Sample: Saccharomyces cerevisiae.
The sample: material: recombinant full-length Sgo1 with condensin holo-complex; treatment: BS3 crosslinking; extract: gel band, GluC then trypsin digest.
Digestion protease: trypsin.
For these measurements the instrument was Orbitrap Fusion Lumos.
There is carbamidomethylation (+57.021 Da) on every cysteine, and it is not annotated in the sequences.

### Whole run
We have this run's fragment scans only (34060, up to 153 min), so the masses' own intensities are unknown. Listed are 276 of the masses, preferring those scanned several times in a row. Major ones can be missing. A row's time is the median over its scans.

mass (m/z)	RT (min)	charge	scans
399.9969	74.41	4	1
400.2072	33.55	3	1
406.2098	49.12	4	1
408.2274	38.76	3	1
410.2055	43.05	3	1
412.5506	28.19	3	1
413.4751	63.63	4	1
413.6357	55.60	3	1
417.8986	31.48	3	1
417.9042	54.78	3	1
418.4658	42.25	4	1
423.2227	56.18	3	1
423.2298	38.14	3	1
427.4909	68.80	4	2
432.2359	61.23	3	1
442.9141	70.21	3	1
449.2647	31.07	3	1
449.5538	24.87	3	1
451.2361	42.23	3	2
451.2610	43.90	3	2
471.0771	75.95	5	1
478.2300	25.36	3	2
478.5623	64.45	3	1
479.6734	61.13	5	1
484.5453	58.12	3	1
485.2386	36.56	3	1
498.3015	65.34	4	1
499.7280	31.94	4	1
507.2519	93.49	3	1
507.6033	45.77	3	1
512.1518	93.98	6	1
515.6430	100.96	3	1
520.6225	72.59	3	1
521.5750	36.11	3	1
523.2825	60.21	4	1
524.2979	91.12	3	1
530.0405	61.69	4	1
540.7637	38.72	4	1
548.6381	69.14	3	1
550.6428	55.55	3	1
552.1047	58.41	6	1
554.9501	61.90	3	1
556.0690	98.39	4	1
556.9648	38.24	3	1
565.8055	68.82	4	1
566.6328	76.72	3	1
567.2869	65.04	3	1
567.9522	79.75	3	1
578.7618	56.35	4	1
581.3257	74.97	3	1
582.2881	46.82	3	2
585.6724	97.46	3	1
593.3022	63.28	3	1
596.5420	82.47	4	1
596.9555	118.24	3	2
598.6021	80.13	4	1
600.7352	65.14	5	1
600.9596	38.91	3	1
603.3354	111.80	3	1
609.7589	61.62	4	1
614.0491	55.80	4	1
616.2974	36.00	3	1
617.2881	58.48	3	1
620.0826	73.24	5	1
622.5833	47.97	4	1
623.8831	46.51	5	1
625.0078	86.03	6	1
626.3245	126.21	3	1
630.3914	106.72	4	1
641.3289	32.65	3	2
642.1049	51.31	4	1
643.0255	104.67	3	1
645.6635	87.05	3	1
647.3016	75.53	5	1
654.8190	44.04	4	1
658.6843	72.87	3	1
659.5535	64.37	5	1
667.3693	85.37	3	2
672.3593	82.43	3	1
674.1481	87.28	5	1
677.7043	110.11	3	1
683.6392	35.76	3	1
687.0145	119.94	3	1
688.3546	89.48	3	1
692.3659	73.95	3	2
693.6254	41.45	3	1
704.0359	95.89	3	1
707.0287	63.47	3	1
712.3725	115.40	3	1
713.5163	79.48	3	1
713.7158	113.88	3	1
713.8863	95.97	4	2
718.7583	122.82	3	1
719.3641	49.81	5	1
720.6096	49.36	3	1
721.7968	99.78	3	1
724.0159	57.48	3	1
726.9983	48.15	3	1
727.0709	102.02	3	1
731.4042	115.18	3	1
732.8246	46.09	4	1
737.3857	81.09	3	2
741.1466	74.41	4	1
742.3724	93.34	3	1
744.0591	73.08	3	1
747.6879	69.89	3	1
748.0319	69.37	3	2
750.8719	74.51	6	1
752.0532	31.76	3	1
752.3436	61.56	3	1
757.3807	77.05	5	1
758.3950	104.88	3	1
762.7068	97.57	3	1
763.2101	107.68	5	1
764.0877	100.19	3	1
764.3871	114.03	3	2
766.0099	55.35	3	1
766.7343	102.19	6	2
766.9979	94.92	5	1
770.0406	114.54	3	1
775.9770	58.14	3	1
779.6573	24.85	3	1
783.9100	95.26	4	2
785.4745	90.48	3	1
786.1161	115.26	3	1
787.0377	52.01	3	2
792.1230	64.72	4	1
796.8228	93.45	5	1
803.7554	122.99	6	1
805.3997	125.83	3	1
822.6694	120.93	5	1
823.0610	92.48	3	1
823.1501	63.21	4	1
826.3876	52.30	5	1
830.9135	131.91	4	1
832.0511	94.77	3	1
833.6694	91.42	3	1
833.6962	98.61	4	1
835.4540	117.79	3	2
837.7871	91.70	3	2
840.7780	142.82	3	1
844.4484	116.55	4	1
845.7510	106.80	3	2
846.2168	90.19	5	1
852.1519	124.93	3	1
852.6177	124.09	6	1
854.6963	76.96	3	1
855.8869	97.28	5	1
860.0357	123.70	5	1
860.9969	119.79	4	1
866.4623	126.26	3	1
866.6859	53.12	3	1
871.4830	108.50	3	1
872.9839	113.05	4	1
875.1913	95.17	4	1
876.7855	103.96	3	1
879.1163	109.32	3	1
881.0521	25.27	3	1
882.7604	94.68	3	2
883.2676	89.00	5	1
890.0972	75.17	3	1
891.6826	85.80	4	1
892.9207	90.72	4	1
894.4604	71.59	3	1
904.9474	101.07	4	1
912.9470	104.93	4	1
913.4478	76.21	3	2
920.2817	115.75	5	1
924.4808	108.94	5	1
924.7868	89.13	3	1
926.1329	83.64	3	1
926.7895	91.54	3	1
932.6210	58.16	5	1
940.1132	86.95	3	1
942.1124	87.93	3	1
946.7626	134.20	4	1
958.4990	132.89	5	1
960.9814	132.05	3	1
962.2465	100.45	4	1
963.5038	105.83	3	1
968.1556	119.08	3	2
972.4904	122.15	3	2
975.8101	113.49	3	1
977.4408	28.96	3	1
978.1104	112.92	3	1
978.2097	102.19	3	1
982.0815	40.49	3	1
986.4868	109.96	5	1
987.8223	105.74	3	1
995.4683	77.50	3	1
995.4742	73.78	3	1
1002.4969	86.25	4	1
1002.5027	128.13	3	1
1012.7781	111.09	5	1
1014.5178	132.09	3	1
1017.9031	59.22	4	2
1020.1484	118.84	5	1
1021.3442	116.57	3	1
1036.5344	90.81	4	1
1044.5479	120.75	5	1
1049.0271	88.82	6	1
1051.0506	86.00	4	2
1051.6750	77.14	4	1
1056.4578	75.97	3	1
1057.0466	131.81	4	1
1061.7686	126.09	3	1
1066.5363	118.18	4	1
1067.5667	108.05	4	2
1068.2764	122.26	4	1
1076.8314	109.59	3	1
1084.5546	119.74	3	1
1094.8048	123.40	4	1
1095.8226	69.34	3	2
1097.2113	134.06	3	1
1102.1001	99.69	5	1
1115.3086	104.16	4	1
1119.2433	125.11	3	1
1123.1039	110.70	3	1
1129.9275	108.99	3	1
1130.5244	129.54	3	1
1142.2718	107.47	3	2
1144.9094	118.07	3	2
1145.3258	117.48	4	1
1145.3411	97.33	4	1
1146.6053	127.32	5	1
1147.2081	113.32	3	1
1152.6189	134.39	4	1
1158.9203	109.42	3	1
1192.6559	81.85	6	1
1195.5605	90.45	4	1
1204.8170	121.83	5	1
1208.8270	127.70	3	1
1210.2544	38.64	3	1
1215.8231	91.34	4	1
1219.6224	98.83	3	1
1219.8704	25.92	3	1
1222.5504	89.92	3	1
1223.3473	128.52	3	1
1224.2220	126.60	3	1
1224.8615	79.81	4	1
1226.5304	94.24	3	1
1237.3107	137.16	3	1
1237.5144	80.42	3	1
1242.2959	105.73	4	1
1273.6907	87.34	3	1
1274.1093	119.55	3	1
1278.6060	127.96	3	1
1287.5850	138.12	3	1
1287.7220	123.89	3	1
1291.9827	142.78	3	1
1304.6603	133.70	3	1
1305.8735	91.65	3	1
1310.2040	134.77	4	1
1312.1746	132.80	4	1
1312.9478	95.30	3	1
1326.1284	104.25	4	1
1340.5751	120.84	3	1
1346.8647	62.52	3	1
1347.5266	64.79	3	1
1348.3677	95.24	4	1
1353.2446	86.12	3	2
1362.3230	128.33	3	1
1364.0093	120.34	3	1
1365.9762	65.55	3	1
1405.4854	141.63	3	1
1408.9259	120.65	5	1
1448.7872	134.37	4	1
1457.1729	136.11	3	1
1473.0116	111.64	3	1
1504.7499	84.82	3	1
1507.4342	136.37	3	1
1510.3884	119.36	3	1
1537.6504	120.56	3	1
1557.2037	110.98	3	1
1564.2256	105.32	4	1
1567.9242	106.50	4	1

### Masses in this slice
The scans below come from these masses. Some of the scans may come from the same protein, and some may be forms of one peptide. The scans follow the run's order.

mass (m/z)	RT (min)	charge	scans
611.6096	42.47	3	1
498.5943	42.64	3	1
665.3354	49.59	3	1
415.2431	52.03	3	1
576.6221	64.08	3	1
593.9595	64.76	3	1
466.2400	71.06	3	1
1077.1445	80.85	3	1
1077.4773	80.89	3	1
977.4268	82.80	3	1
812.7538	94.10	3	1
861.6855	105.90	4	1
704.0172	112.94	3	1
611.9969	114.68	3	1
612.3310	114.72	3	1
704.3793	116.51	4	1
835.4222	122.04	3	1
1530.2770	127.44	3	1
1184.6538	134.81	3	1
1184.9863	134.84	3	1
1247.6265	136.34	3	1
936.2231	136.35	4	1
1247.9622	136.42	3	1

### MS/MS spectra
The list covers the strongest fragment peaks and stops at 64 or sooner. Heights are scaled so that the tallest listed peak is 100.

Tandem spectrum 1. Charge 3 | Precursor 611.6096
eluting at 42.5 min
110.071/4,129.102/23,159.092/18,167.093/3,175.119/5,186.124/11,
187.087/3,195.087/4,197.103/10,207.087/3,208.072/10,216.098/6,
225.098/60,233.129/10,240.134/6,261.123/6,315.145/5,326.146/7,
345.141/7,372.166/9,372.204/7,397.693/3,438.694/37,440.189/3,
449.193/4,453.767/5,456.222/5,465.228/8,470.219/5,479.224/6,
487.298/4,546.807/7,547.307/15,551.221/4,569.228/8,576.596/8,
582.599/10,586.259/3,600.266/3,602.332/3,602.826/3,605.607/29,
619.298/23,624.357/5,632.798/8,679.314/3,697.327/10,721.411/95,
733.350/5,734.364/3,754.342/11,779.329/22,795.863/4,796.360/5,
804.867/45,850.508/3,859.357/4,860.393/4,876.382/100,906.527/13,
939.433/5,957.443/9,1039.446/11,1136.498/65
Interpretation: SHTNEKPYPCGLCNR
Estimated probability: 99%
From: Regulatory protein ADR1 (ADR1, P07248)
Marked peaks:
175.119 → y1
449.193 → y3
619.298 → y5
779.329 → y6
876.382 → y7
438.694 → y7^2
1039.446 → y8
1136.498 → y9
632.798 → y10^2
754.342 → y12^2
804.867 → y13^2
582.599 → y14^3
225.098 → b2
326.146 → b3
440.189 → b4
569.228 → b5
697.327 → b6
397.693 → b7^2
957.443 → b8
479.224 → b8^2
859.357 → y7-NH3
795.863 → y13-H2O^2
796.360 → y13-NH3^2
207.087 → b2-H2O
551.221 → b5-H2O
679.314 → b6-H2O
939.433 → b8-H2O
470.219 → b8-H2O^2
197.103 → a2
605.607 → prec-H2O^3
216.098 → int. TN
233.129 → int. PY-CO
261.123 → int. PY
345.141 → int. TNE
110.071 → Imm-H

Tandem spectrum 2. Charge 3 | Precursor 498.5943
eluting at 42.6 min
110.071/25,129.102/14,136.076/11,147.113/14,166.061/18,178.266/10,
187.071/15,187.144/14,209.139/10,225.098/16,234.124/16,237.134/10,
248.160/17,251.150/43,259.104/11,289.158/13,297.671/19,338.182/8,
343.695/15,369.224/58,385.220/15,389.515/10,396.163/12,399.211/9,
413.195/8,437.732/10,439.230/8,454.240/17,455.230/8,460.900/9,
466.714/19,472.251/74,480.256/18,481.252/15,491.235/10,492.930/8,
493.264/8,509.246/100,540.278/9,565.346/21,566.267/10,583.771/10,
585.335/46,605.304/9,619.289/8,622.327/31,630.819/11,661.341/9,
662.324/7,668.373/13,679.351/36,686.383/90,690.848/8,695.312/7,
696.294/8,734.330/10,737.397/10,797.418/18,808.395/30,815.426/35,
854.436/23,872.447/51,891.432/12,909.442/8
Interpretation: IHSGNLGETISHTK
Estimated probability: 99%
From: Regulatory protein ADR1 (ADR1, P07248)
Marked peaks:
147.113 → y1
248.160 → y2
385.220 → y3
472.251 → y4
585.335 → y5
686.383 → y6
343.695 → y6^2
815.426 → y7
872.447 → y8
690.848 → y13^2
460.900 → y13^3
251.150 → b2
338.182 → b3
509.246 → b5
622.327 → b6
679.351 → b7
808.395 → b8
909.442 → b9
455.230 → b9^2
129.102 → y1-H2O
454.240 → y4-H2O
668.373 → y6-H2O
797.418 → y7-H2O
399.211 → y7-H2O^2
854.436 → y8-H2O
491.235 → b5-H2O
605.304 → b6-NH3
661.341 → b7-H2O
662.324 → b7-NH3
891.432 → b9-H2O
481.252 → a5
187.071 → int. GE
225.098 → int. HS
259.104 → int. SGN
396.163 → int. HSGN
439.230 → int. TISH
110.071 → Imm-H

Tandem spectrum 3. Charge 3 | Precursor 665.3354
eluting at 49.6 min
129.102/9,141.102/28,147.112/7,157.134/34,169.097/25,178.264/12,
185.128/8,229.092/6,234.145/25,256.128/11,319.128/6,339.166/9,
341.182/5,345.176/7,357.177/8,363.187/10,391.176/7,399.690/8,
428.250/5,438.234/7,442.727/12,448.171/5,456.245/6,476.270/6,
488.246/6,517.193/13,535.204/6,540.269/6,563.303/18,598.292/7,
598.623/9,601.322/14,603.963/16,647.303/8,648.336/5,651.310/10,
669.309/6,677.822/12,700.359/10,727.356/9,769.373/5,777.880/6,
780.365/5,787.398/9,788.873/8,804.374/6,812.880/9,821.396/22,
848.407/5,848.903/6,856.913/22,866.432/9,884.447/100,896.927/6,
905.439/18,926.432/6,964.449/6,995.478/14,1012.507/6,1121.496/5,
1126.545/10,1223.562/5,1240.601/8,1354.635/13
Interpretation: ALPASTVNNNQPSHSIESK
Estimated probability: 99%
From: Regulatory protein ADR1 (ADR1, P07248)
Marked peaks:
147.112 → y1
234.145 → y2
363.187 → y3
476.270 → y4
563.303 → y5
700.359 → y6
787.398 → y7
884.447 → y8
442.727 → y8^2
1012.507 → y9
1126.545 → y10
1240.601 → y11
1354.635 → y12
677.822 → y12^2
727.356 → y13^2
777.880 → y14^2
821.396 → y15^2
856.913 → y16^2
905.439 → y17^2
603.963 → y17^3
185.128 → b2
129.102 → y1-H2O
345.176 → y3-H2O
866.432 → y8-H2O
995.478 → y9-NH3
1223.562 → y11-NH3
669.309 → y12-NH3^2
812.880 → y15-NH3^2
848.407 → y16-NH3^2
896.927 → y17-NH3^2
157.134 → a2
141.102 → int. PA-CO
169.097 → int. PA
229.092 → int. NN
256.128 → int. PAS
357.177 → int. PAST
456.245 → int. PASTV
651.310 → int. PSHSIE
848.903 → y16-NH3^2 M+1

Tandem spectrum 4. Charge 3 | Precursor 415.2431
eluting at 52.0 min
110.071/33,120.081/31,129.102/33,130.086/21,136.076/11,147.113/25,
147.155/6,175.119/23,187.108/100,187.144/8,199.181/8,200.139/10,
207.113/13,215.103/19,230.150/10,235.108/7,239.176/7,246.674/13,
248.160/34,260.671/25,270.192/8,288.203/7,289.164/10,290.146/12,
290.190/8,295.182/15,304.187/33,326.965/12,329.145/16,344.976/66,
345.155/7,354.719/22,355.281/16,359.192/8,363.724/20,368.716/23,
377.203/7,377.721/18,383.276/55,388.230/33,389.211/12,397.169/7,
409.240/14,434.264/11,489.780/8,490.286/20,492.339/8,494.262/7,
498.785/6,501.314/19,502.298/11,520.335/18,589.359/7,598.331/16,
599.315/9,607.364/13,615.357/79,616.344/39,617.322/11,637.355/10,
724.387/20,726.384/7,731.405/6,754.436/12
Interpretation: RILHSFLETK
Estimated probability: 99%
From: Regulatory protein ADR1 (ADR1, P07248)
Marked peaks:
147.113 → y1
248.160 → y2
377.203 → y3
490.286 → y4
637.355 → y5
724.387 → y6
270.192 → b2
383.276 → b3
520.335 → b4
260.671 → b4^2
607.364 → b5
304.187 → b5^2
754.436 → b6
377.721 → b6^2
434.264 → b7^2
498.785 → b8^2
129.102 → y1-H2O
130.086 → y1-NH3
230.150 → y2-H2O
359.192 → y3-H2O
589.359 → b5-H2O
295.182 → b5-H2O^2
368.716 → b6-H2O^2
489.780 → b8-H2O^2
355.281 → a3
492.339 → a4
409.240 → prec-H2O^3
207.113 → int. SF-CO
235.108 → int. SF
110.071 → Imm-H
120.081 → Imm-F

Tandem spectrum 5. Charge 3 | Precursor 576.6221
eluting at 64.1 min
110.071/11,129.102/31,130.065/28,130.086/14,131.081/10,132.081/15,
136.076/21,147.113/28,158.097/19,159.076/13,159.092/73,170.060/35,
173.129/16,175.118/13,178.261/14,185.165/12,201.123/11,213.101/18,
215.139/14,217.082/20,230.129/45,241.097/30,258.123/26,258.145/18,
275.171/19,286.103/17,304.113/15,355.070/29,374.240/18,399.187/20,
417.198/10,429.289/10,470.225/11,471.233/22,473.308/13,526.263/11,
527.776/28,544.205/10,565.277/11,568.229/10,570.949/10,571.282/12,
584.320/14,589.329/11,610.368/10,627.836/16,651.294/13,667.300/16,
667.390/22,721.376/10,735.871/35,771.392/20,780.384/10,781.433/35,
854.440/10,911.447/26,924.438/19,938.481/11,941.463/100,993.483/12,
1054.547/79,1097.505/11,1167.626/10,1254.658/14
Interpretation: WASESIICNGHVVQK
Estimated probability: 99%
From: Regulatory protein ADR1 (ADR1, P07248)
Marked peaks:
147.113 → y1
275.171 → y2
374.240 → y3
473.308 → y4
610.368 → y5
667.390 → y6
781.433 → y7
941.463 → y8
471.233 → y8^2
1054.547 → y9
527.776 → y9^2
1167.626 → y10
584.320 → y10^2
1254.658 → y11
627.836 → y11^2
735.871 → y13^2
771.392 → y14^2
258.123 → b2
129.102 → y1-H2O
130.086 → y1-NH3
258.145 → y2-NH3
924.438 → y8-NH3
230.129 → a2
570.949 → prec-NH3^3
131.081 → int. AS-CO
159.076 → int. AS
173.129 → int. SI-CO
201.123 → int. SI
217.082 → int. SE
286.103 → int. SES-H2O
304.113 → int. SES
417.198 → int. SESI
110.071 → Imm-H
159.092 → Imm-W
571.282 → prec-NH3^3 M+1

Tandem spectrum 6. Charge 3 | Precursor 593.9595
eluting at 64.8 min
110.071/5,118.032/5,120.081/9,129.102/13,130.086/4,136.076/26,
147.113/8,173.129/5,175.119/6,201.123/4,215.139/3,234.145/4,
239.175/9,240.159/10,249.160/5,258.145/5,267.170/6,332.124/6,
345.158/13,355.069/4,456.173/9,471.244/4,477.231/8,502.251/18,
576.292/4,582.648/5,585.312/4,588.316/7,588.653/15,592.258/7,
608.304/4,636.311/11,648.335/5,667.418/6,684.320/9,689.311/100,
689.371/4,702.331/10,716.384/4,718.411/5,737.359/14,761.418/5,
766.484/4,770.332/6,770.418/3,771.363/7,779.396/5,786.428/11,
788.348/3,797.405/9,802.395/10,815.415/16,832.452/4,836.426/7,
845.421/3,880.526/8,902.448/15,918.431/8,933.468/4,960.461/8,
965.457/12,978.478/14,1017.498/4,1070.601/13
Interpretation: EKDVETIYIPDNESK
Estimated probability: 99%
From: Regulatory protein ADR1 (ADR1, P07248)
Marked peaks:
147.113 → y1
234.145 → y2
477.231 → y4
592.258 → y5
689.311 → y6
345.158 → y6^2
802.395 → y7
965.457 → y8
258.145 → b2
702.331 → b6
815.415 → b7
978.478 → b8
129.102 → y1-H2O
130.086 → y1-NH3
684.320 → b6-H2O
797.405 → b7-H2O
960.461 → b8-H2O
215.139 → int. TI
456.173 → int. PDNE
136.076 → Imm-Y

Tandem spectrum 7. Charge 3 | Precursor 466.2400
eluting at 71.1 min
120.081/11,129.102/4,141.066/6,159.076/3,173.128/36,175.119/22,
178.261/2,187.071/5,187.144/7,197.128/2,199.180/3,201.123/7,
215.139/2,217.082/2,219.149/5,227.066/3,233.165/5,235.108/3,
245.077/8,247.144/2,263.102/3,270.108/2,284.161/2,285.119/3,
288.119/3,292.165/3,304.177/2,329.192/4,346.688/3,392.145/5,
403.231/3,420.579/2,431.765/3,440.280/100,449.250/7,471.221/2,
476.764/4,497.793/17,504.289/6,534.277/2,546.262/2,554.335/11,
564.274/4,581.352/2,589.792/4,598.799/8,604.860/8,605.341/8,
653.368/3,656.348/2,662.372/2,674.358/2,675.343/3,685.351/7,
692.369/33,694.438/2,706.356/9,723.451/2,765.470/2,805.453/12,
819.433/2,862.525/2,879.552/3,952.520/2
Interpretation: SLEDFLSTSNRK
Estimated probability: 99%
From: Regulatory protein ADR1 (ADR1, P07248)
Marked peaks:
504.289 → y4
605.341 → y5
692.369 → y6
346.688 → y6^2
805.453 → y7
403.231 → y7^2
952.520 → y8
476.764 → y8^2
534.277 → y9^2
598.799 → y10^2
201.123 → b2
129.102 → y1-H2O
674.358 → y6-H2O
675.343 → y6-NH3
589.792 → y10-H2O^2
173.128 → a2
392.145 → int. EDF
120.081 → Imm-F

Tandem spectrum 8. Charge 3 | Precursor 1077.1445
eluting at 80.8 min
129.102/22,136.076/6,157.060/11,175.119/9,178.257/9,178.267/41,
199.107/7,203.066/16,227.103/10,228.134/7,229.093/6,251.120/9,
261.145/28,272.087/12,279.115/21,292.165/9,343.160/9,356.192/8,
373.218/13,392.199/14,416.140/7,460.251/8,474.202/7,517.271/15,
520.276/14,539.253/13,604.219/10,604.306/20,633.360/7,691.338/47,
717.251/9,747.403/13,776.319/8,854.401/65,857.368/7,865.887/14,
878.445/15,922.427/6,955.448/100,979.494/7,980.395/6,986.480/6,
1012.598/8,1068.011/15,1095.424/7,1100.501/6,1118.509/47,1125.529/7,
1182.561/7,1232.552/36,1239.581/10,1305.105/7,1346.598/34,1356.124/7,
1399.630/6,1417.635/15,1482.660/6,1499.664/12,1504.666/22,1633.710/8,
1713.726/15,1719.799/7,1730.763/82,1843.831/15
Interpretation: SDSSGSTMNLDYKLPESANNYTYSSGSPTR
Estimated probability: 99%
From: Regulatory protein ADR1 (ADR1, P07248)
Marked peaks:
175.119 → y1
373.218 → y3
460.251 → y4
517.271 → y5
604.306 → y6
691.338 → y7
854.401 → y8
955.448 → y9
1118.509 → y10
1232.552 → y11
1346.598 → y12
1417.635 → y13
1504.666 → y14
1633.710 → y15
1730.763 → y16
865.887 → y16^2
1843.831 → y17
922.427 → y17^2
986.480 → y18^2
1068.011 → y19^2
1125.529 → y20^2
203.066 → b2
980.395 → b10
1095.424 → b11
1499.664 → b14
356.192 → y3-NH3
1100.501 → y10-H2O
1399.630 → y13-H2O
1713.726 → y16-NH3
857.368 → y16-NH3^2
272.087 → b3-H2O
416.140 → b5-H2O
604.219 → b7-H2O
199.107 → int. PT
227.103 → int. PE
228.134 → int. NL
229.093 → int. NN
292.165 → int. YK
343.160 → int. NLD
474.202 → int. MNLD
520.276 → int. LDYK
136.076 → Imm-Y

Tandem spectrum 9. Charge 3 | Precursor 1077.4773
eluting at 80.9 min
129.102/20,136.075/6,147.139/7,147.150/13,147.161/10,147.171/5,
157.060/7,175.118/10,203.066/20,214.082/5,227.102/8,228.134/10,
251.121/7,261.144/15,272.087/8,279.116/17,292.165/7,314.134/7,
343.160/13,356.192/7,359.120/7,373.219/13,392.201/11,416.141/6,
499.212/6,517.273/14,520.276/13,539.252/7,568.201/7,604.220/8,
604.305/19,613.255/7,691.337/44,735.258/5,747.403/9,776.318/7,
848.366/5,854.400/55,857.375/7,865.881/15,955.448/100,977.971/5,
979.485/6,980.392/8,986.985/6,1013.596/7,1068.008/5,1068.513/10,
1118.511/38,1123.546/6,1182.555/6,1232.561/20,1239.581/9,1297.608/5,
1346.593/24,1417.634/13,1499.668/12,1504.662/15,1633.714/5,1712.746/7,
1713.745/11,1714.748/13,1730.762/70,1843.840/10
Interpretation: SDSSGSTMNLDYKLPESANNYTYSSGSPTR at M+1
Estimated probability: 98%
From: Regulatory protein ADR1 (ADR1, P07248)
Marked peaks:
175.118 → y1
373.219 → y3
517.273 → y5
604.305 → y6
691.337 → y7
854.400 → y8
955.448 → y9
1118.511 → y10
1232.561 → y11
1346.593 → y12
1417.634 → y13
1504.662 → y14
1633.714 → y15
1730.762 → y16
865.881 → y16^2
1843.840 → y17
1068.008 → y19^2
203.066 → b2
980.392 → b10
1499.668 → b14
356.192 → y3-NH3
1712.746 → y16-H2O
1713.745 → y16-NH3
857.375 → y16-NH3^2
272.087 → b3-H2O
359.120 → b4-H2O
416.141 → b5-H2O
604.220 → b7-H2O
735.258 → b8-H2O
227.102 → int. PE
228.134 → int. NL
292.165 → int. YK
314.134 → int. PES
343.160 → int. NLD
499.212 → int. PESAN
520.276 → int. LDYK
613.255 → int. PESANN
136.075 → Imm-Y
1068.513 → y19^2 M+1
1714.748 → y16-NH3 M+1

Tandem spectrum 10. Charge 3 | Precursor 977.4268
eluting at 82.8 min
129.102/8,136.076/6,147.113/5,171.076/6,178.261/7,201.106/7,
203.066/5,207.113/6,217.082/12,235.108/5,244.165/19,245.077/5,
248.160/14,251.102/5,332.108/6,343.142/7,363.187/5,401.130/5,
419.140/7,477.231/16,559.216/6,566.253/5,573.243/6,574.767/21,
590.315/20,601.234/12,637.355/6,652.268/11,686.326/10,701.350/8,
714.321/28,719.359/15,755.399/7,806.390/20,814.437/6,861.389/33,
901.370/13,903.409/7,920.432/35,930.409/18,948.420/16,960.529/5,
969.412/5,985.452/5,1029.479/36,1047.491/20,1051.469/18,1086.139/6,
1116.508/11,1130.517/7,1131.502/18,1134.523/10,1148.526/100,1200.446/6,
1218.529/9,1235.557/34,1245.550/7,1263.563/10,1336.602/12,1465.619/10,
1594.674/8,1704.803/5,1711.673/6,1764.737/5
Interpretation: AYNDHLFSVSESDETSPMNSELNDTK
Estimated probability: 99%
From: Regulatory protein ADR1 (ADR1, P07248)
Marked peaks:
147.113 → y1
248.160 → y2
363.187 → y3
477.231 → y4
590.315 → y5
719.359 → y6
806.390 → y7
920.432 → y8
1051.469 → y9
1148.526 → y10
574.767 → y10^2
1235.557 → y11
1336.602 → y12
235.108 → b2
601.234 → b5
714.321 → b6
861.389 → b7
948.420 → b8
1047.491 → b9
1134.523 → b10
1263.563 → b11
1465.619 → b13
1594.674 → b14
129.102 → y1-H2O
701.350 → y6-H2O
903.409 → y8-NH3
1130.517 → y10-H2O
1131.502 → y10-NH3
566.253 → y10-NH3^2
1218.529 → y11-NH3
930.409 → b8-H2O
1029.479 → b9-H2O
1116.508 → b10-H2O
1245.550 → b11-H2O
1764.737 → b16-H2O
207.113 → a2
573.243 → a5
686.326 → a6
203.066 → int. SD
217.082 → int. SE
245.077 → int. DE
332.108 → int. ESD
343.142 → int. PMN
419.140 → int. SESD
559.216 → int. PMNSE
136.076 → Imm-Y

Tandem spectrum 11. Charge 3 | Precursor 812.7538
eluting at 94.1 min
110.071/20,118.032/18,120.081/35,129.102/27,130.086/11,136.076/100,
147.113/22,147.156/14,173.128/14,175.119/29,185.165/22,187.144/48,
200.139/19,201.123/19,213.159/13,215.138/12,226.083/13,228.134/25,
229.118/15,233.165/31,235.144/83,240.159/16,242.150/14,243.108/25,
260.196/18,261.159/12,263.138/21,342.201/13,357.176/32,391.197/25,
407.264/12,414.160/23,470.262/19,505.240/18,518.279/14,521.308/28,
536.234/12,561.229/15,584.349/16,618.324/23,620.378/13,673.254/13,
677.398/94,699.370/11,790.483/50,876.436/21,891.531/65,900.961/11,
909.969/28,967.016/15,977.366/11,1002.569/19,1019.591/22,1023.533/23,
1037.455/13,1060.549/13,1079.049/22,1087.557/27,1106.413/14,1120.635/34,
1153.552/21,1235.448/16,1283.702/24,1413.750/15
Interpretation: YVQNIYDKEYTQTLGVNFLK
Estimated probability: 99%
From: Protein TEM1 (TEM1, P38987)
Marked peaks:
147.113 → y1
260.196 → y2
407.264 → y3
521.308 → y4
261.159 → y4^2
620.378 → y5
677.398 → y6
790.483 → y7
891.531 → y8
1019.591 → y9
1120.635 → y10
1283.702 → y11
909.969 → y15^2
1023.533 → y17^2
1087.557 → y18^2
263.138 → b2
391.197 → b3
505.240 → b4
618.324 → b5
1153.552 → b9
129.102 → y1-H2O
130.086 → y1-NH3
1002.569 → y9-NH3
900.961 → y15-H2O^2
1079.049 → y18-NH3^2
235.144 → a2
187.144 → int. TL-CO
200.139 → int. VQ-CO
215.138 → int. TL
228.134 → int. VQ
243.108 → int. QN
536.234 → int. YDKE
120.081 → Imm-F
136.076 → Imm-Y

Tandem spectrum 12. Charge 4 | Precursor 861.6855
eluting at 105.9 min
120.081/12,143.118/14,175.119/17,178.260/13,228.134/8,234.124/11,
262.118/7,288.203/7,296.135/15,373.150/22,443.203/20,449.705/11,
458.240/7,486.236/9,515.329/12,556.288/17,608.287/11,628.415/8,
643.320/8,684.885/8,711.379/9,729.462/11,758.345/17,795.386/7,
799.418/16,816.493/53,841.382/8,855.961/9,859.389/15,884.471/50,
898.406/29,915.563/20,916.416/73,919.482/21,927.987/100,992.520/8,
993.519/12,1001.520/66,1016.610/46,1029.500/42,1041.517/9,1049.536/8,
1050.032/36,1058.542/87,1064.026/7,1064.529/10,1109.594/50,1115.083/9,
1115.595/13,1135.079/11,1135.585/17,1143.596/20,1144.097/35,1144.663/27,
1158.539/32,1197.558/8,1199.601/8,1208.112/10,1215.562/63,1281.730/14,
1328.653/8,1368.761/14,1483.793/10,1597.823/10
Interpretation: SAHFLSDTGLEGINFSGLNDSHQTVSTLNLLR
Estimated probability: 99%
From: Regulatory protein ADR1 (ADR1, P07248)
Marked peaks:
175.119 → y1
288.203 → y2
515.329 → y4
628.415 → y5
729.462 → y6
816.493 → y7
915.563 → y8
1016.610 → y9
1144.663 → y10
1281.730 → y11
1368.761 → y12
684.885 → y12^2
1483.793 → y13
1597.823 → y14
799.418 → y14^2
855.961 → y15^2
884.471 → y16^2
927.987 → y17^2
1001.520 → y18^2
1058.542 → y19^2
1115.083 → y20^2
1143.596 → y21^2
1208.112 → y22^2
296.135 → b3
443.203 → b4
556.288 → b5
643.320 → b6
758.345 → b7
859.389 → b8
916.416 → b9
1029.500 → b10
1158.539 → b11
1215.562 → b12
608.287 → b12^2
1328.653 → b13
795.386 → b15^2
919.482 → y17-NH3^2
992.520 → y18-H2O^2
1049.536 → y19-H2O^2
1050.032 → y19-NH3^2
1135.079 → y21-NH3^2
1199.601 → y22-NH3^2
841.382 → b8-H2O
898.406 → b9-H2O
449.705 → b9-H2O^2
1197.558 → b12-H2O
228.134 → int. IN
234.124 → int. NF-CO
262.118 → int. NF
120.081 → Imm-F
1135.585 → y21-NH3^2 M+1
1144.097 → y21^2 M+1

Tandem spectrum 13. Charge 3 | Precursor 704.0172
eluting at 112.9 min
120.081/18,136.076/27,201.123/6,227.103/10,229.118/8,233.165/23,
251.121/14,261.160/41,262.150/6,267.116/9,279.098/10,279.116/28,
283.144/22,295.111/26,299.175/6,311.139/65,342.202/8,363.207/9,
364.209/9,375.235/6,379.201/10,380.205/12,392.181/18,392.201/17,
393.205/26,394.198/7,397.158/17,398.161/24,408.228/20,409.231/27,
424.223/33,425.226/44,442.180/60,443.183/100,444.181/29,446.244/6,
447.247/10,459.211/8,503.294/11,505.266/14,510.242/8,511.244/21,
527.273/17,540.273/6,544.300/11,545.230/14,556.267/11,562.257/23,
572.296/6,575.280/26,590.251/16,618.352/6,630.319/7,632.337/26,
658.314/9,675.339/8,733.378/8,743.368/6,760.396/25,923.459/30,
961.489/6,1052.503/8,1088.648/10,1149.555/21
Interpretation: YDLLIDLDPEYQEQISR
Estimated probability: 99%
From: Protein TEM1 (TEM1, P38987)
Marked peaks:
262.150 → y2
375.235 → y3
503.294 → y4
632.337 → y5
760.396 → y6
923.459 → y7
1052.503 → y8
1149.555 → y9
575.280 → y9^2
279.098 → b2
392.181 → b3
505.266 → b4
618.352 → b5
733.378 → b6
961.489 → b8
743.368 → y6-NH3
342.202 → int. DLL
136.076 → Imm-Y

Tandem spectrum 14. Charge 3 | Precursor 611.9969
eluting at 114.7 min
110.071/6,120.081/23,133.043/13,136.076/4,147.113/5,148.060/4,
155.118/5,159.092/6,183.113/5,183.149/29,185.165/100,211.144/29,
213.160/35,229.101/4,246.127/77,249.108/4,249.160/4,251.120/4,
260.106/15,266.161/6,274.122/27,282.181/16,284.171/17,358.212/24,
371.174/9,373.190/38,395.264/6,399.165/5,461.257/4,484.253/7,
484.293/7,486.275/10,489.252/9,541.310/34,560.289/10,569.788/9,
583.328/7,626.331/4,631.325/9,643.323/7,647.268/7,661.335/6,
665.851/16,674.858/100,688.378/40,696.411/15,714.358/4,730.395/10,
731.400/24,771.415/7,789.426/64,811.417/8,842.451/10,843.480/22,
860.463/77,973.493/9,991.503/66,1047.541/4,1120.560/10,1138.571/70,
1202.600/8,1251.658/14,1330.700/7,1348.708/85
Interpretation: IVCLPLFMATFGSLHK
Estimated probability: 99%
From: Regulatory protein ADR1 (ADR1, P07248)
Marked peaks:
147.113 → y1
284.171 → y2
484.293 → y4
541.310 → y5
688.378 → y6
789.426 → y7
860.463 → y8
991.503 → y9
1138.571 → y10
569.788 → y10^2
1251.658 → y11
626.331 → y11^2
1348.708 → y12
674.858 → y12^2
731.400 → y13^2
811.417 → y14^2
213.160 → b2
373.190 → b3
486.275 → b4
583.328 → b5
696.411 → b6
843.480 → b7
266.161 → y2-H2O
771.415 → y7-H2O
842.451 → y8-H2O
973.493 → y9-H2O
1120.560 → y10-H2O
1330.700 → y12-H2O
665.851 → y12-H2O^2
185.165 → a2
183.149 → int. LP-CO
211.144 → int. LP
246.127 → int. CL-CO
260.106 → int. VC
274.122 → int. CL
358.212 → int. PLF
371.174 → int. CLP
489.252 → int. PLFM
560.289 → int. PLFMA
661.335 → int. PLFMAT
110.071 → Imm-H
120.081 → Imm-F
133.043 → Imm-C(cam)

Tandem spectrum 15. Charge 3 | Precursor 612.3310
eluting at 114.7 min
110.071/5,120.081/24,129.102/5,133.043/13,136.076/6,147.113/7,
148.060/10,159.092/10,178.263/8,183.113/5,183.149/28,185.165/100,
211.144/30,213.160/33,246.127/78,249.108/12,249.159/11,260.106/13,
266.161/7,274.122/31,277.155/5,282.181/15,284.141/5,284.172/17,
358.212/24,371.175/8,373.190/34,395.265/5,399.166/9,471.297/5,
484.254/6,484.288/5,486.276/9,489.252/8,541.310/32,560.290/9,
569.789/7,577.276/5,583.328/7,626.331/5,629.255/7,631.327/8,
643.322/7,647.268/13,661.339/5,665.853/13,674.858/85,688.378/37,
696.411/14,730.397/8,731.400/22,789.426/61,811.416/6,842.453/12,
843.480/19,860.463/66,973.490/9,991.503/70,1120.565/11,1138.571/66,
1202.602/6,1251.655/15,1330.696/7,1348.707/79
Interpretation: IVCLPLFMATFGSLHK at M+1
Estimated probability: 99%
From: Regulatory protein ADR1 (ADR1, P07248)
Marked peaks:
147.113 → y1
284.172 → y2
484.288 → y4
541.310 → y5
688.378 → y6
789.426 → y7
860.463 → y8
991.503 → y9
1138.571 → y10
569.789 → y10^2
1251.655 → y11
626.331 → y11^2
1348.707 → y12
674.858 → y12^2
731.400 → y13^2
811.416 → y14^2
213.160 → b2
373.190 → b3
486.276 → b4
583.328 → b5
696.411 → b6
843.480 → b7
129.102 → y1-H2O
266.161 → y2-H2O
842.453 → y8-H2O
973.490 → y9-H2O
1120.565 → y10-H2O
1330.696 → y12-H2O
665.853 → y12-H2O^2
185.165 → a2
183.149 → int. LP-CO
211.144 → int. LP
246.127 → int. CL-CO
260.106 → int. VC
274.122 → int. CL
358.212 → int. PLF
371.175 → int. CLP
471.297 → int. LPLF
489.252 → int. PLFM
560.290 → int. PLFMA
661.339 → int. PLFMAT
110.071 → Imm-H
120.081 → Imm-F
133.043 → Imm-C(cam)

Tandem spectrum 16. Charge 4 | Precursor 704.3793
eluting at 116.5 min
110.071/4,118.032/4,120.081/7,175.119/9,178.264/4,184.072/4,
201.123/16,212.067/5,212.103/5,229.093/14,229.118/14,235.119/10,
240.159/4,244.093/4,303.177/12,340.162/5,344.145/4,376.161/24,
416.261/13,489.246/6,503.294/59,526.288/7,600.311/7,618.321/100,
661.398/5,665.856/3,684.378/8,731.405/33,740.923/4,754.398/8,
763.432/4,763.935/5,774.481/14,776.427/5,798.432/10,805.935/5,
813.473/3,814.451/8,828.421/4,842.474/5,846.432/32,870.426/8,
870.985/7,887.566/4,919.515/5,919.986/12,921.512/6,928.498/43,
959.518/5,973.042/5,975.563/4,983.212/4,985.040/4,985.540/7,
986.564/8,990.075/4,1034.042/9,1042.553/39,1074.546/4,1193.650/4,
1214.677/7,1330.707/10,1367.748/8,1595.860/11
Interpretation: NNFLPHFPIIHPSLLDLDLDSLQR
Estimated probability: 99%
From: Regulatory protein ADR1 (ADR1, P07248)
Marked peaks:
175.119 → y1
303.177 → y2
416.261 → y3
503.294 → y4
618.321 → y5
731.405 → y6
846.432 → y7
959.518 → y8
1074.546 → y9
973.042 → y17^2
229.093 → b2
376.161 → b3
489.246 → b4
870.426 → b7
1193.650 → b10
1330.707 → b11
665.856 → b11^2
870.985 → b15^2
928.498 → b16^2
985.040 → b17^2
1042.553 → b18^2
600.311 → y5-H2O
828.421 → y7-H2O
212.067 → b2-NH3
805.935 → b14-NH3^2
919.986 → b16-NH3^2
1034.042 → b18-NH3^2
201.123 → int. SL
229.118 → int. LD
235.119 → int. PH
344.145 → int. DLD
526.288 → int. PSLLD
110.071 → Imm-H
120.081 → Imm-F
985.540 → b17^2 M+1

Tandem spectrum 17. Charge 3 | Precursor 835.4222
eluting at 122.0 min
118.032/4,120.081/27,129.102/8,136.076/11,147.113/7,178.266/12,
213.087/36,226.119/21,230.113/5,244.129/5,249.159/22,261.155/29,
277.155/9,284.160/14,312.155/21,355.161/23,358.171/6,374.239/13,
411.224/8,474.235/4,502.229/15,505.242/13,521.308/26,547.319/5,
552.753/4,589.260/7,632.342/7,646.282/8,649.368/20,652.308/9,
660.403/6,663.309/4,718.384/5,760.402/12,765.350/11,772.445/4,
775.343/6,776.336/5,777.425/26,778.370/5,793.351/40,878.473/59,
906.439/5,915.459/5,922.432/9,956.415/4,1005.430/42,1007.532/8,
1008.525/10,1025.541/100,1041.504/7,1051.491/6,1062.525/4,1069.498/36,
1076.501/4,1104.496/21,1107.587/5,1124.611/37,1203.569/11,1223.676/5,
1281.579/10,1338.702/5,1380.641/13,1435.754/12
Interpretation: LYPQEFSGFPDVVFTQQFINK
Estimated probability: 99%
From: Regulatory protein ADR1 (ADR1, P07248)
Marked peaks:
147.113 → y1
261.155 → y2
374.239 → y3
521.308 → y4
649.368 → y5
777.425 → y6
878.473 → y7
1025.541 → y8
1124.611 → y9
1223.676 → y10
1338.702 → y11
1435.754 → y12
718.384 → y12^2
277.155 → b2
778.370 → b6
922.432 → b8
1069.498 → b9
1281.579 → b11
1380.641 → b12
129.102 → y1-H2O
244.129 → y2-NH3
632.342 → y5-NH3
760.402 → y6-NH3
1007.532 → y8-H2O
1107.587 → y9-NH3
1051.491 → b9-H2O
249.159 → a2
1041.504 → a9
213.087 → int. PD
226.119 → int. PQ
230.113 → int. TQ
312.155 → int. PDV
355.161 → int. PQE
358.171 → int. TQQ
411.224 → int. PDVV
502.229 → int. PQEF
505.242 → int. FTQQ
589.260 → int. PQEFS
646.282 → int. PQEFSG
120.081 → Imm-F
136.076 → Imm-Y

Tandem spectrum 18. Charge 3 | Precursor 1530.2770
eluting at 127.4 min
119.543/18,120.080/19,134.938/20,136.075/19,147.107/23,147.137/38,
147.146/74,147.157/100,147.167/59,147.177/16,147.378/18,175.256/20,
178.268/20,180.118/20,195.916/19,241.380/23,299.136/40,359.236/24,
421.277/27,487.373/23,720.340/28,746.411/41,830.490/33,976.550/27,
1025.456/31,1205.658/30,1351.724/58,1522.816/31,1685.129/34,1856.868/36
Interpretation: unknown

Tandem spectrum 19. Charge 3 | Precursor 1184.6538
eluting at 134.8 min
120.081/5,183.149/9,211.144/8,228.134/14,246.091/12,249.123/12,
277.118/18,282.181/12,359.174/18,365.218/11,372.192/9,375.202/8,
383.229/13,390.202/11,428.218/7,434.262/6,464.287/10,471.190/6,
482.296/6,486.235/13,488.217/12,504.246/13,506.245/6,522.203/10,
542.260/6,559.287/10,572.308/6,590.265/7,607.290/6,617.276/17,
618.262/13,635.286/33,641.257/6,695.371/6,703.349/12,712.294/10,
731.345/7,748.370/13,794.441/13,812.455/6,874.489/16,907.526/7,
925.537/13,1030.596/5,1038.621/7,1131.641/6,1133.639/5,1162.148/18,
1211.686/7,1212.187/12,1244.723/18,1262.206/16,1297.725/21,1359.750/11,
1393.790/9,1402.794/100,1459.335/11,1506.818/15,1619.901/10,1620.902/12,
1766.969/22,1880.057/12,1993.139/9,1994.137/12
Interpretation: EFINMLPIATVGSSVIIFLFDLTRPETLSSIK
Estimated probability: 99%
From: Protein TEM1 (TEM1, P38987)
Marked peaks:
434.262 → y4
874.489 → y8
1030.596 → y9
1131.641 → y10
1244.723 → y11
1359.750 → y12
1506.818 → y13
1619.901 → y14
1766.969 → y15
1880.057 → y16
1993.139 → y17
1133.639 → y20^2
1162.148 → y21^2
1211.686 → y22^2
1262.206 → y23^2
1297.725 → y24^2
1402.794 → y26^2
1459.335 → y27^2
277.118 → b2
390.202 → b3
504.246 → b4
635.286 → b5
748.370 → b6
1393.790 → y26-H2O^2
372.192 → b3-H2O
486.235 → b4-H2O
617.276 → b5-H2O
618.262 → b5-NH3
731.345 → b6-NH3
249.123 → a2
607.290 → a5
183.149 → int. LP-CO
211.144 → int. LP
228.134 → int. IN
246.091 → int. NM
282.181 → int. PIA
359.174 → int. INM
375.202 → int. FIN
383.229 → int. PIAT
482.296 → int. PIATV
506.245 → int. FINM
120.081 → Imm-F
1212.187 → y22^2 M+1
1620.902 → y14 M+1
1994.137 → y17 M+1

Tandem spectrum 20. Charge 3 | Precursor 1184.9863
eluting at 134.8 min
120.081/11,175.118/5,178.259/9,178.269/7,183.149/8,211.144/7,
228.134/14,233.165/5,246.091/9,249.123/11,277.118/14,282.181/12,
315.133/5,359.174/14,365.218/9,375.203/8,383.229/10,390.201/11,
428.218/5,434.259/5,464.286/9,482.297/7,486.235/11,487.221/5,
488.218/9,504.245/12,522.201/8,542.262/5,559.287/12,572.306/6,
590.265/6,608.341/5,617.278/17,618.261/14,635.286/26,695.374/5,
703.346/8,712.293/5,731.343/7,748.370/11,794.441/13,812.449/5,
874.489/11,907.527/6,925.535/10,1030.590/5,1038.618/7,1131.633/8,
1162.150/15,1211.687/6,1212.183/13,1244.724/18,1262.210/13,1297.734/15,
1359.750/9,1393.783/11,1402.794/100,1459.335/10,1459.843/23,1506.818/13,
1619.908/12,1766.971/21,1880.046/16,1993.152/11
Interpretation: EFINMLPIATVGSSVIIFLFDLTRPETLSSIK at M+1
Estimated probability: 99%
From: Protein TEM1 (TEM1, P38987)
Marked peaks:
434.259 → y4
874.489 → y8
1030.590 → y9
1131.633 → y10
1244.724 → y11
1359.750 → y12
1506.818 → y13
1619.908 → y14
1766.971 → y15
1880.046 → y16
1993.152 → y17
1162.150 → y21^2
1211.687 → y22^2
1262.210 → y23^2
1297.734 → y24^2
1402.794 → y26^2
1459.335 → y27^2
277.118 → b2
390.201 → b3
504.245 → b4
635.286 → b5
748.370 → b6
1393.783 → y26-H2O^2
486.235 → b4-H2O
487.221 → b4-NH3
617.278 → b5-H2O
618.261 → b5-NH3
731.343 → b6-NH3
249.123 → a2
183.149 → int. LP-CO
211.144 → int. LP
228.134 → int. IN
246.091 → int. NM
282.181 → int. PIA
359.174 → int. INM
375.203 → int. FIN
383.229 → int. PIAT
482.297 → int. PIATV
120.081 → Imm-F
1212.183 → y22^2 M+1
1459.843 → y27^2 M+1

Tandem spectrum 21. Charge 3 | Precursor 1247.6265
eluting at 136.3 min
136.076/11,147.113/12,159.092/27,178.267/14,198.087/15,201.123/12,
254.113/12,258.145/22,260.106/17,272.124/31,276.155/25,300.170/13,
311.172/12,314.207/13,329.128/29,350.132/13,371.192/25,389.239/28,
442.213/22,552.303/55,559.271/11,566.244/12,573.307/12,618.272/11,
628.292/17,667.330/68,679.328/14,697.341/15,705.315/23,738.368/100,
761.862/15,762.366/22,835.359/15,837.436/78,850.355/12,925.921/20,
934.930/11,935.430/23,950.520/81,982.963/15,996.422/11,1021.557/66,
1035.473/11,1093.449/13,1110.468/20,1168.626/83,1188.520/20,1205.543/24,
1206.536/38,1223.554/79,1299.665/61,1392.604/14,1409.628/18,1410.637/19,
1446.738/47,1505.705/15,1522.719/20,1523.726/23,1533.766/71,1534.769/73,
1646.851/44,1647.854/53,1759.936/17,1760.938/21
Interpretation: STTVNDSYQNIWLMQSLILSFMFALVADYLEK
Estimated probability: 99%
From: Regulatory protein ADR1 (ADR1, P07248)
Marked peaks:
147.113 → y1
276.155 → y2
389.239 → y3
552.303 → y4
667.330 → y5
738.368 → y6
837.436 → y7
950.520 → y8
1021.557 → y9
1168.626 → y10
1299.665 → y11
1446.738 → y12
1533.766 → y13
1646.851 → y14
1759.936 → y15
618.272 → b6
996.422 → b9
1110.468 → b10
1223.554 → b11
1409.628 → b12
1522.719 → b13
258.145 → y2-H2O
272.124 → b3-H2O
371.192 → b4-H2O
850.355 → b8-H2O
1093.449 → b10-NH3
1205.543 → b11-H2O
1206.536 → b11-NH3
1392.604 → b12-NH3
201.123 → int. TV
260.106 → int. MQ
300.170 → int. IW
314.207 → int. SLI
350.132 → int. ADY
559.271 → int. WLMQ
136.076 → Imm-Y
159.092 → Imm-W
1410.637 → b12 M+1
1523.726 → b13 M+1
1534.769 → y13 M+1
1647.854 → y14 M+1
1760.938 → y15 M+1

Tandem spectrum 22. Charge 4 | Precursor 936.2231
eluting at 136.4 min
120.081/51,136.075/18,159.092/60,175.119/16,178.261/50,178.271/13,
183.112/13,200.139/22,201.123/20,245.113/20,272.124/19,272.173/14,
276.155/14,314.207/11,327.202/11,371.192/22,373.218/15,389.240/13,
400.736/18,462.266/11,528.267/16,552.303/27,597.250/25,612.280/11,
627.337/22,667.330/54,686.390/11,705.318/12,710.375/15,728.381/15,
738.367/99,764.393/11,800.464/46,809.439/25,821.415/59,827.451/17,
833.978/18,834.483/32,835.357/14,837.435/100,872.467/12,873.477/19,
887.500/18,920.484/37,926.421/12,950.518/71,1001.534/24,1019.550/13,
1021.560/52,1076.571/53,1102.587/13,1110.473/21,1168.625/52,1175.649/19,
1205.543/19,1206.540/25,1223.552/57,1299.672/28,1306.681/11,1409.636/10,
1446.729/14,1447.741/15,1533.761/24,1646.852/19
Interpretation: STTVNDSYQNIWLMQSLILSFMFALVADYLEK at M+1
Estimated probability: 99%
From: Regulatory protein ADR1 (ADR1, P07248)
Marked peaks:
276.155 → y2
389.240 → y3
552.303 → y4
667.330 → y5
738.367 → y6
837.435 → y7
950.518 → y8
1021.560 → y9
1168.625 → y10
1299.672 → y11
1446.729 → y12
1533.761 → y13
1646.852 → y14
1110.473 → b10
1223.552 → b11
1409.636 → b12
272.124 → b3-H2O
371.192 → b4-H2O
1205.543 → b11-H2O
1206.540 → b11-NH3
183.112 → int. TV-H2O
201.123 → int. TV
314.207 → int. SLI
120.081 → Imm-F
136.075 → Imm-Y
159.092 → Imm-W
1447.741 → y12 M+1

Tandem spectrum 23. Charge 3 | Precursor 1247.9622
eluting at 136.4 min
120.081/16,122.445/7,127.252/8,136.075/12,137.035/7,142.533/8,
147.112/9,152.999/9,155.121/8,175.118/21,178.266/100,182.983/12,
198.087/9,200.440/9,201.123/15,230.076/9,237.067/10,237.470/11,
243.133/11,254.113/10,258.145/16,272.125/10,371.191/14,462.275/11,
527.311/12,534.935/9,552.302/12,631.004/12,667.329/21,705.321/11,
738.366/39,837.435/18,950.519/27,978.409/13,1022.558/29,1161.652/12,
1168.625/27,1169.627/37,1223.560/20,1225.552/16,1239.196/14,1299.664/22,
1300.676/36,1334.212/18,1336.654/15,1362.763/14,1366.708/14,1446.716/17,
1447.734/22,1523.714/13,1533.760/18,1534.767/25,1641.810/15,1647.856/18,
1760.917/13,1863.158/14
Interpretation: STTVNDSYQNIWLMQSLILSFMFALVADYLEK at M+1
Estimated probability: 90%
From: Regulatory protein ADR1 (ADR1, P07248)
Marked peaks:
147.112 → y1
552.302 → y4
667.329 → y5
738.366 → y6
837.435 → y7
950.519 → y8
1168.625 → y10
1299.664 → y11
1533.760 → y13
1223.560 → b11
258.145 → y2-H2O
272.125 → b3-H2O
371.191 → b4-H2O
978.409 → b9-H2O
120.081 → Imm-F
136.075 → Imm-Y
1169.627 → y10 M+1
1300.676 → y11 M+1
1534.767 → y13 M+1

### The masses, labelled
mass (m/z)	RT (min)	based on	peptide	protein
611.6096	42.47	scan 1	SHTNEKPYPCGLCNR	ADR1
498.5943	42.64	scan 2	IHSGNLGETISHTK	ADR1
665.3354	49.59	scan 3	ALPASTVNNNQPSHSIESK	ADR1
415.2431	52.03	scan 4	RILHSFLETK	ADR1
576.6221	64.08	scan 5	WASESIICNGHVVQK	ADR1
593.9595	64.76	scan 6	EKDVETIYIPDNESK	ADR1
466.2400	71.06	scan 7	SLEDFLSTSNRK	ADR1
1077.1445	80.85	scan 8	SDSSGSTMNLDYKLPESANNYTYSSGSPTR	ADR1
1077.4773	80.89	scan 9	SDSSGSTMNLDYKLPESANNYTYSSGSPTR at M+1	ADR1
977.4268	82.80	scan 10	AYNDHLFSVSESDETSPMNSELNDTK	ADR1
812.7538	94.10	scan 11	YVQNIYDKEYTQTLGVNFLK	TEM1
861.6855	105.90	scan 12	SAHFLSDTGLEGINFSGLNDSHQTVSTLNLLR	ADR1
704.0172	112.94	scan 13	YDLLIDLDPEYQEQISR	TEM1
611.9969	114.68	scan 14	IVCLPLFMATFGSLHK	ADR1
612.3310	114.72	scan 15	IVCLPLFMATFGSLHK at M+1	ADR1
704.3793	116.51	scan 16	NNFLPHFPIIHPSLLDLDLDSLQR	ADR1
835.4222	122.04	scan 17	LYPQEFSGFPDVVFTQQFINK	ADR1
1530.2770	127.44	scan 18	unknown	-
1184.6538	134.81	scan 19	EFINMLPIATVGSSVIIFLFDLTRPETLSSIK	TEM1
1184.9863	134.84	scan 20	EFINMLPIATVGSSVIIFLFDLTRPETLSSIK at M+1	TEM1
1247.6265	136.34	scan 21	STTVNDSYQNIWLMQSLILSFMFALVADYLEK	ADR1
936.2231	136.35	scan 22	STTVNDSYQNIWLMQSLILSFMFALVADYLEK at M+1	ADR1
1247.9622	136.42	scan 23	STTVNDSYQNIWLMQSLILSFMFALVADYLEK at M+1	ADR1

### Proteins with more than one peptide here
- Scans 1, 2, 3, 4, 5, 6, 7, 8, 9, 10, 12, 14, 15, 16, 17, 21, 22 and 23: 14 peptides of Regulatory protein ADR1 (ADR1, P07248). These scans cover residues 125-139, 154-167, 299-328, 356-381, 536-547, 571-589, 646-669, 709-724, 740-749, 754-785, 867-896, 1127-1147 and 1225-1256 of its 1323 residues.
- Scans 11, 13, 19 and 20: 3 peptides of Protein TEM1 (TEM1, P38987). These scans cover residues 40-59, 81-112 and 134-150 of its 245 residues.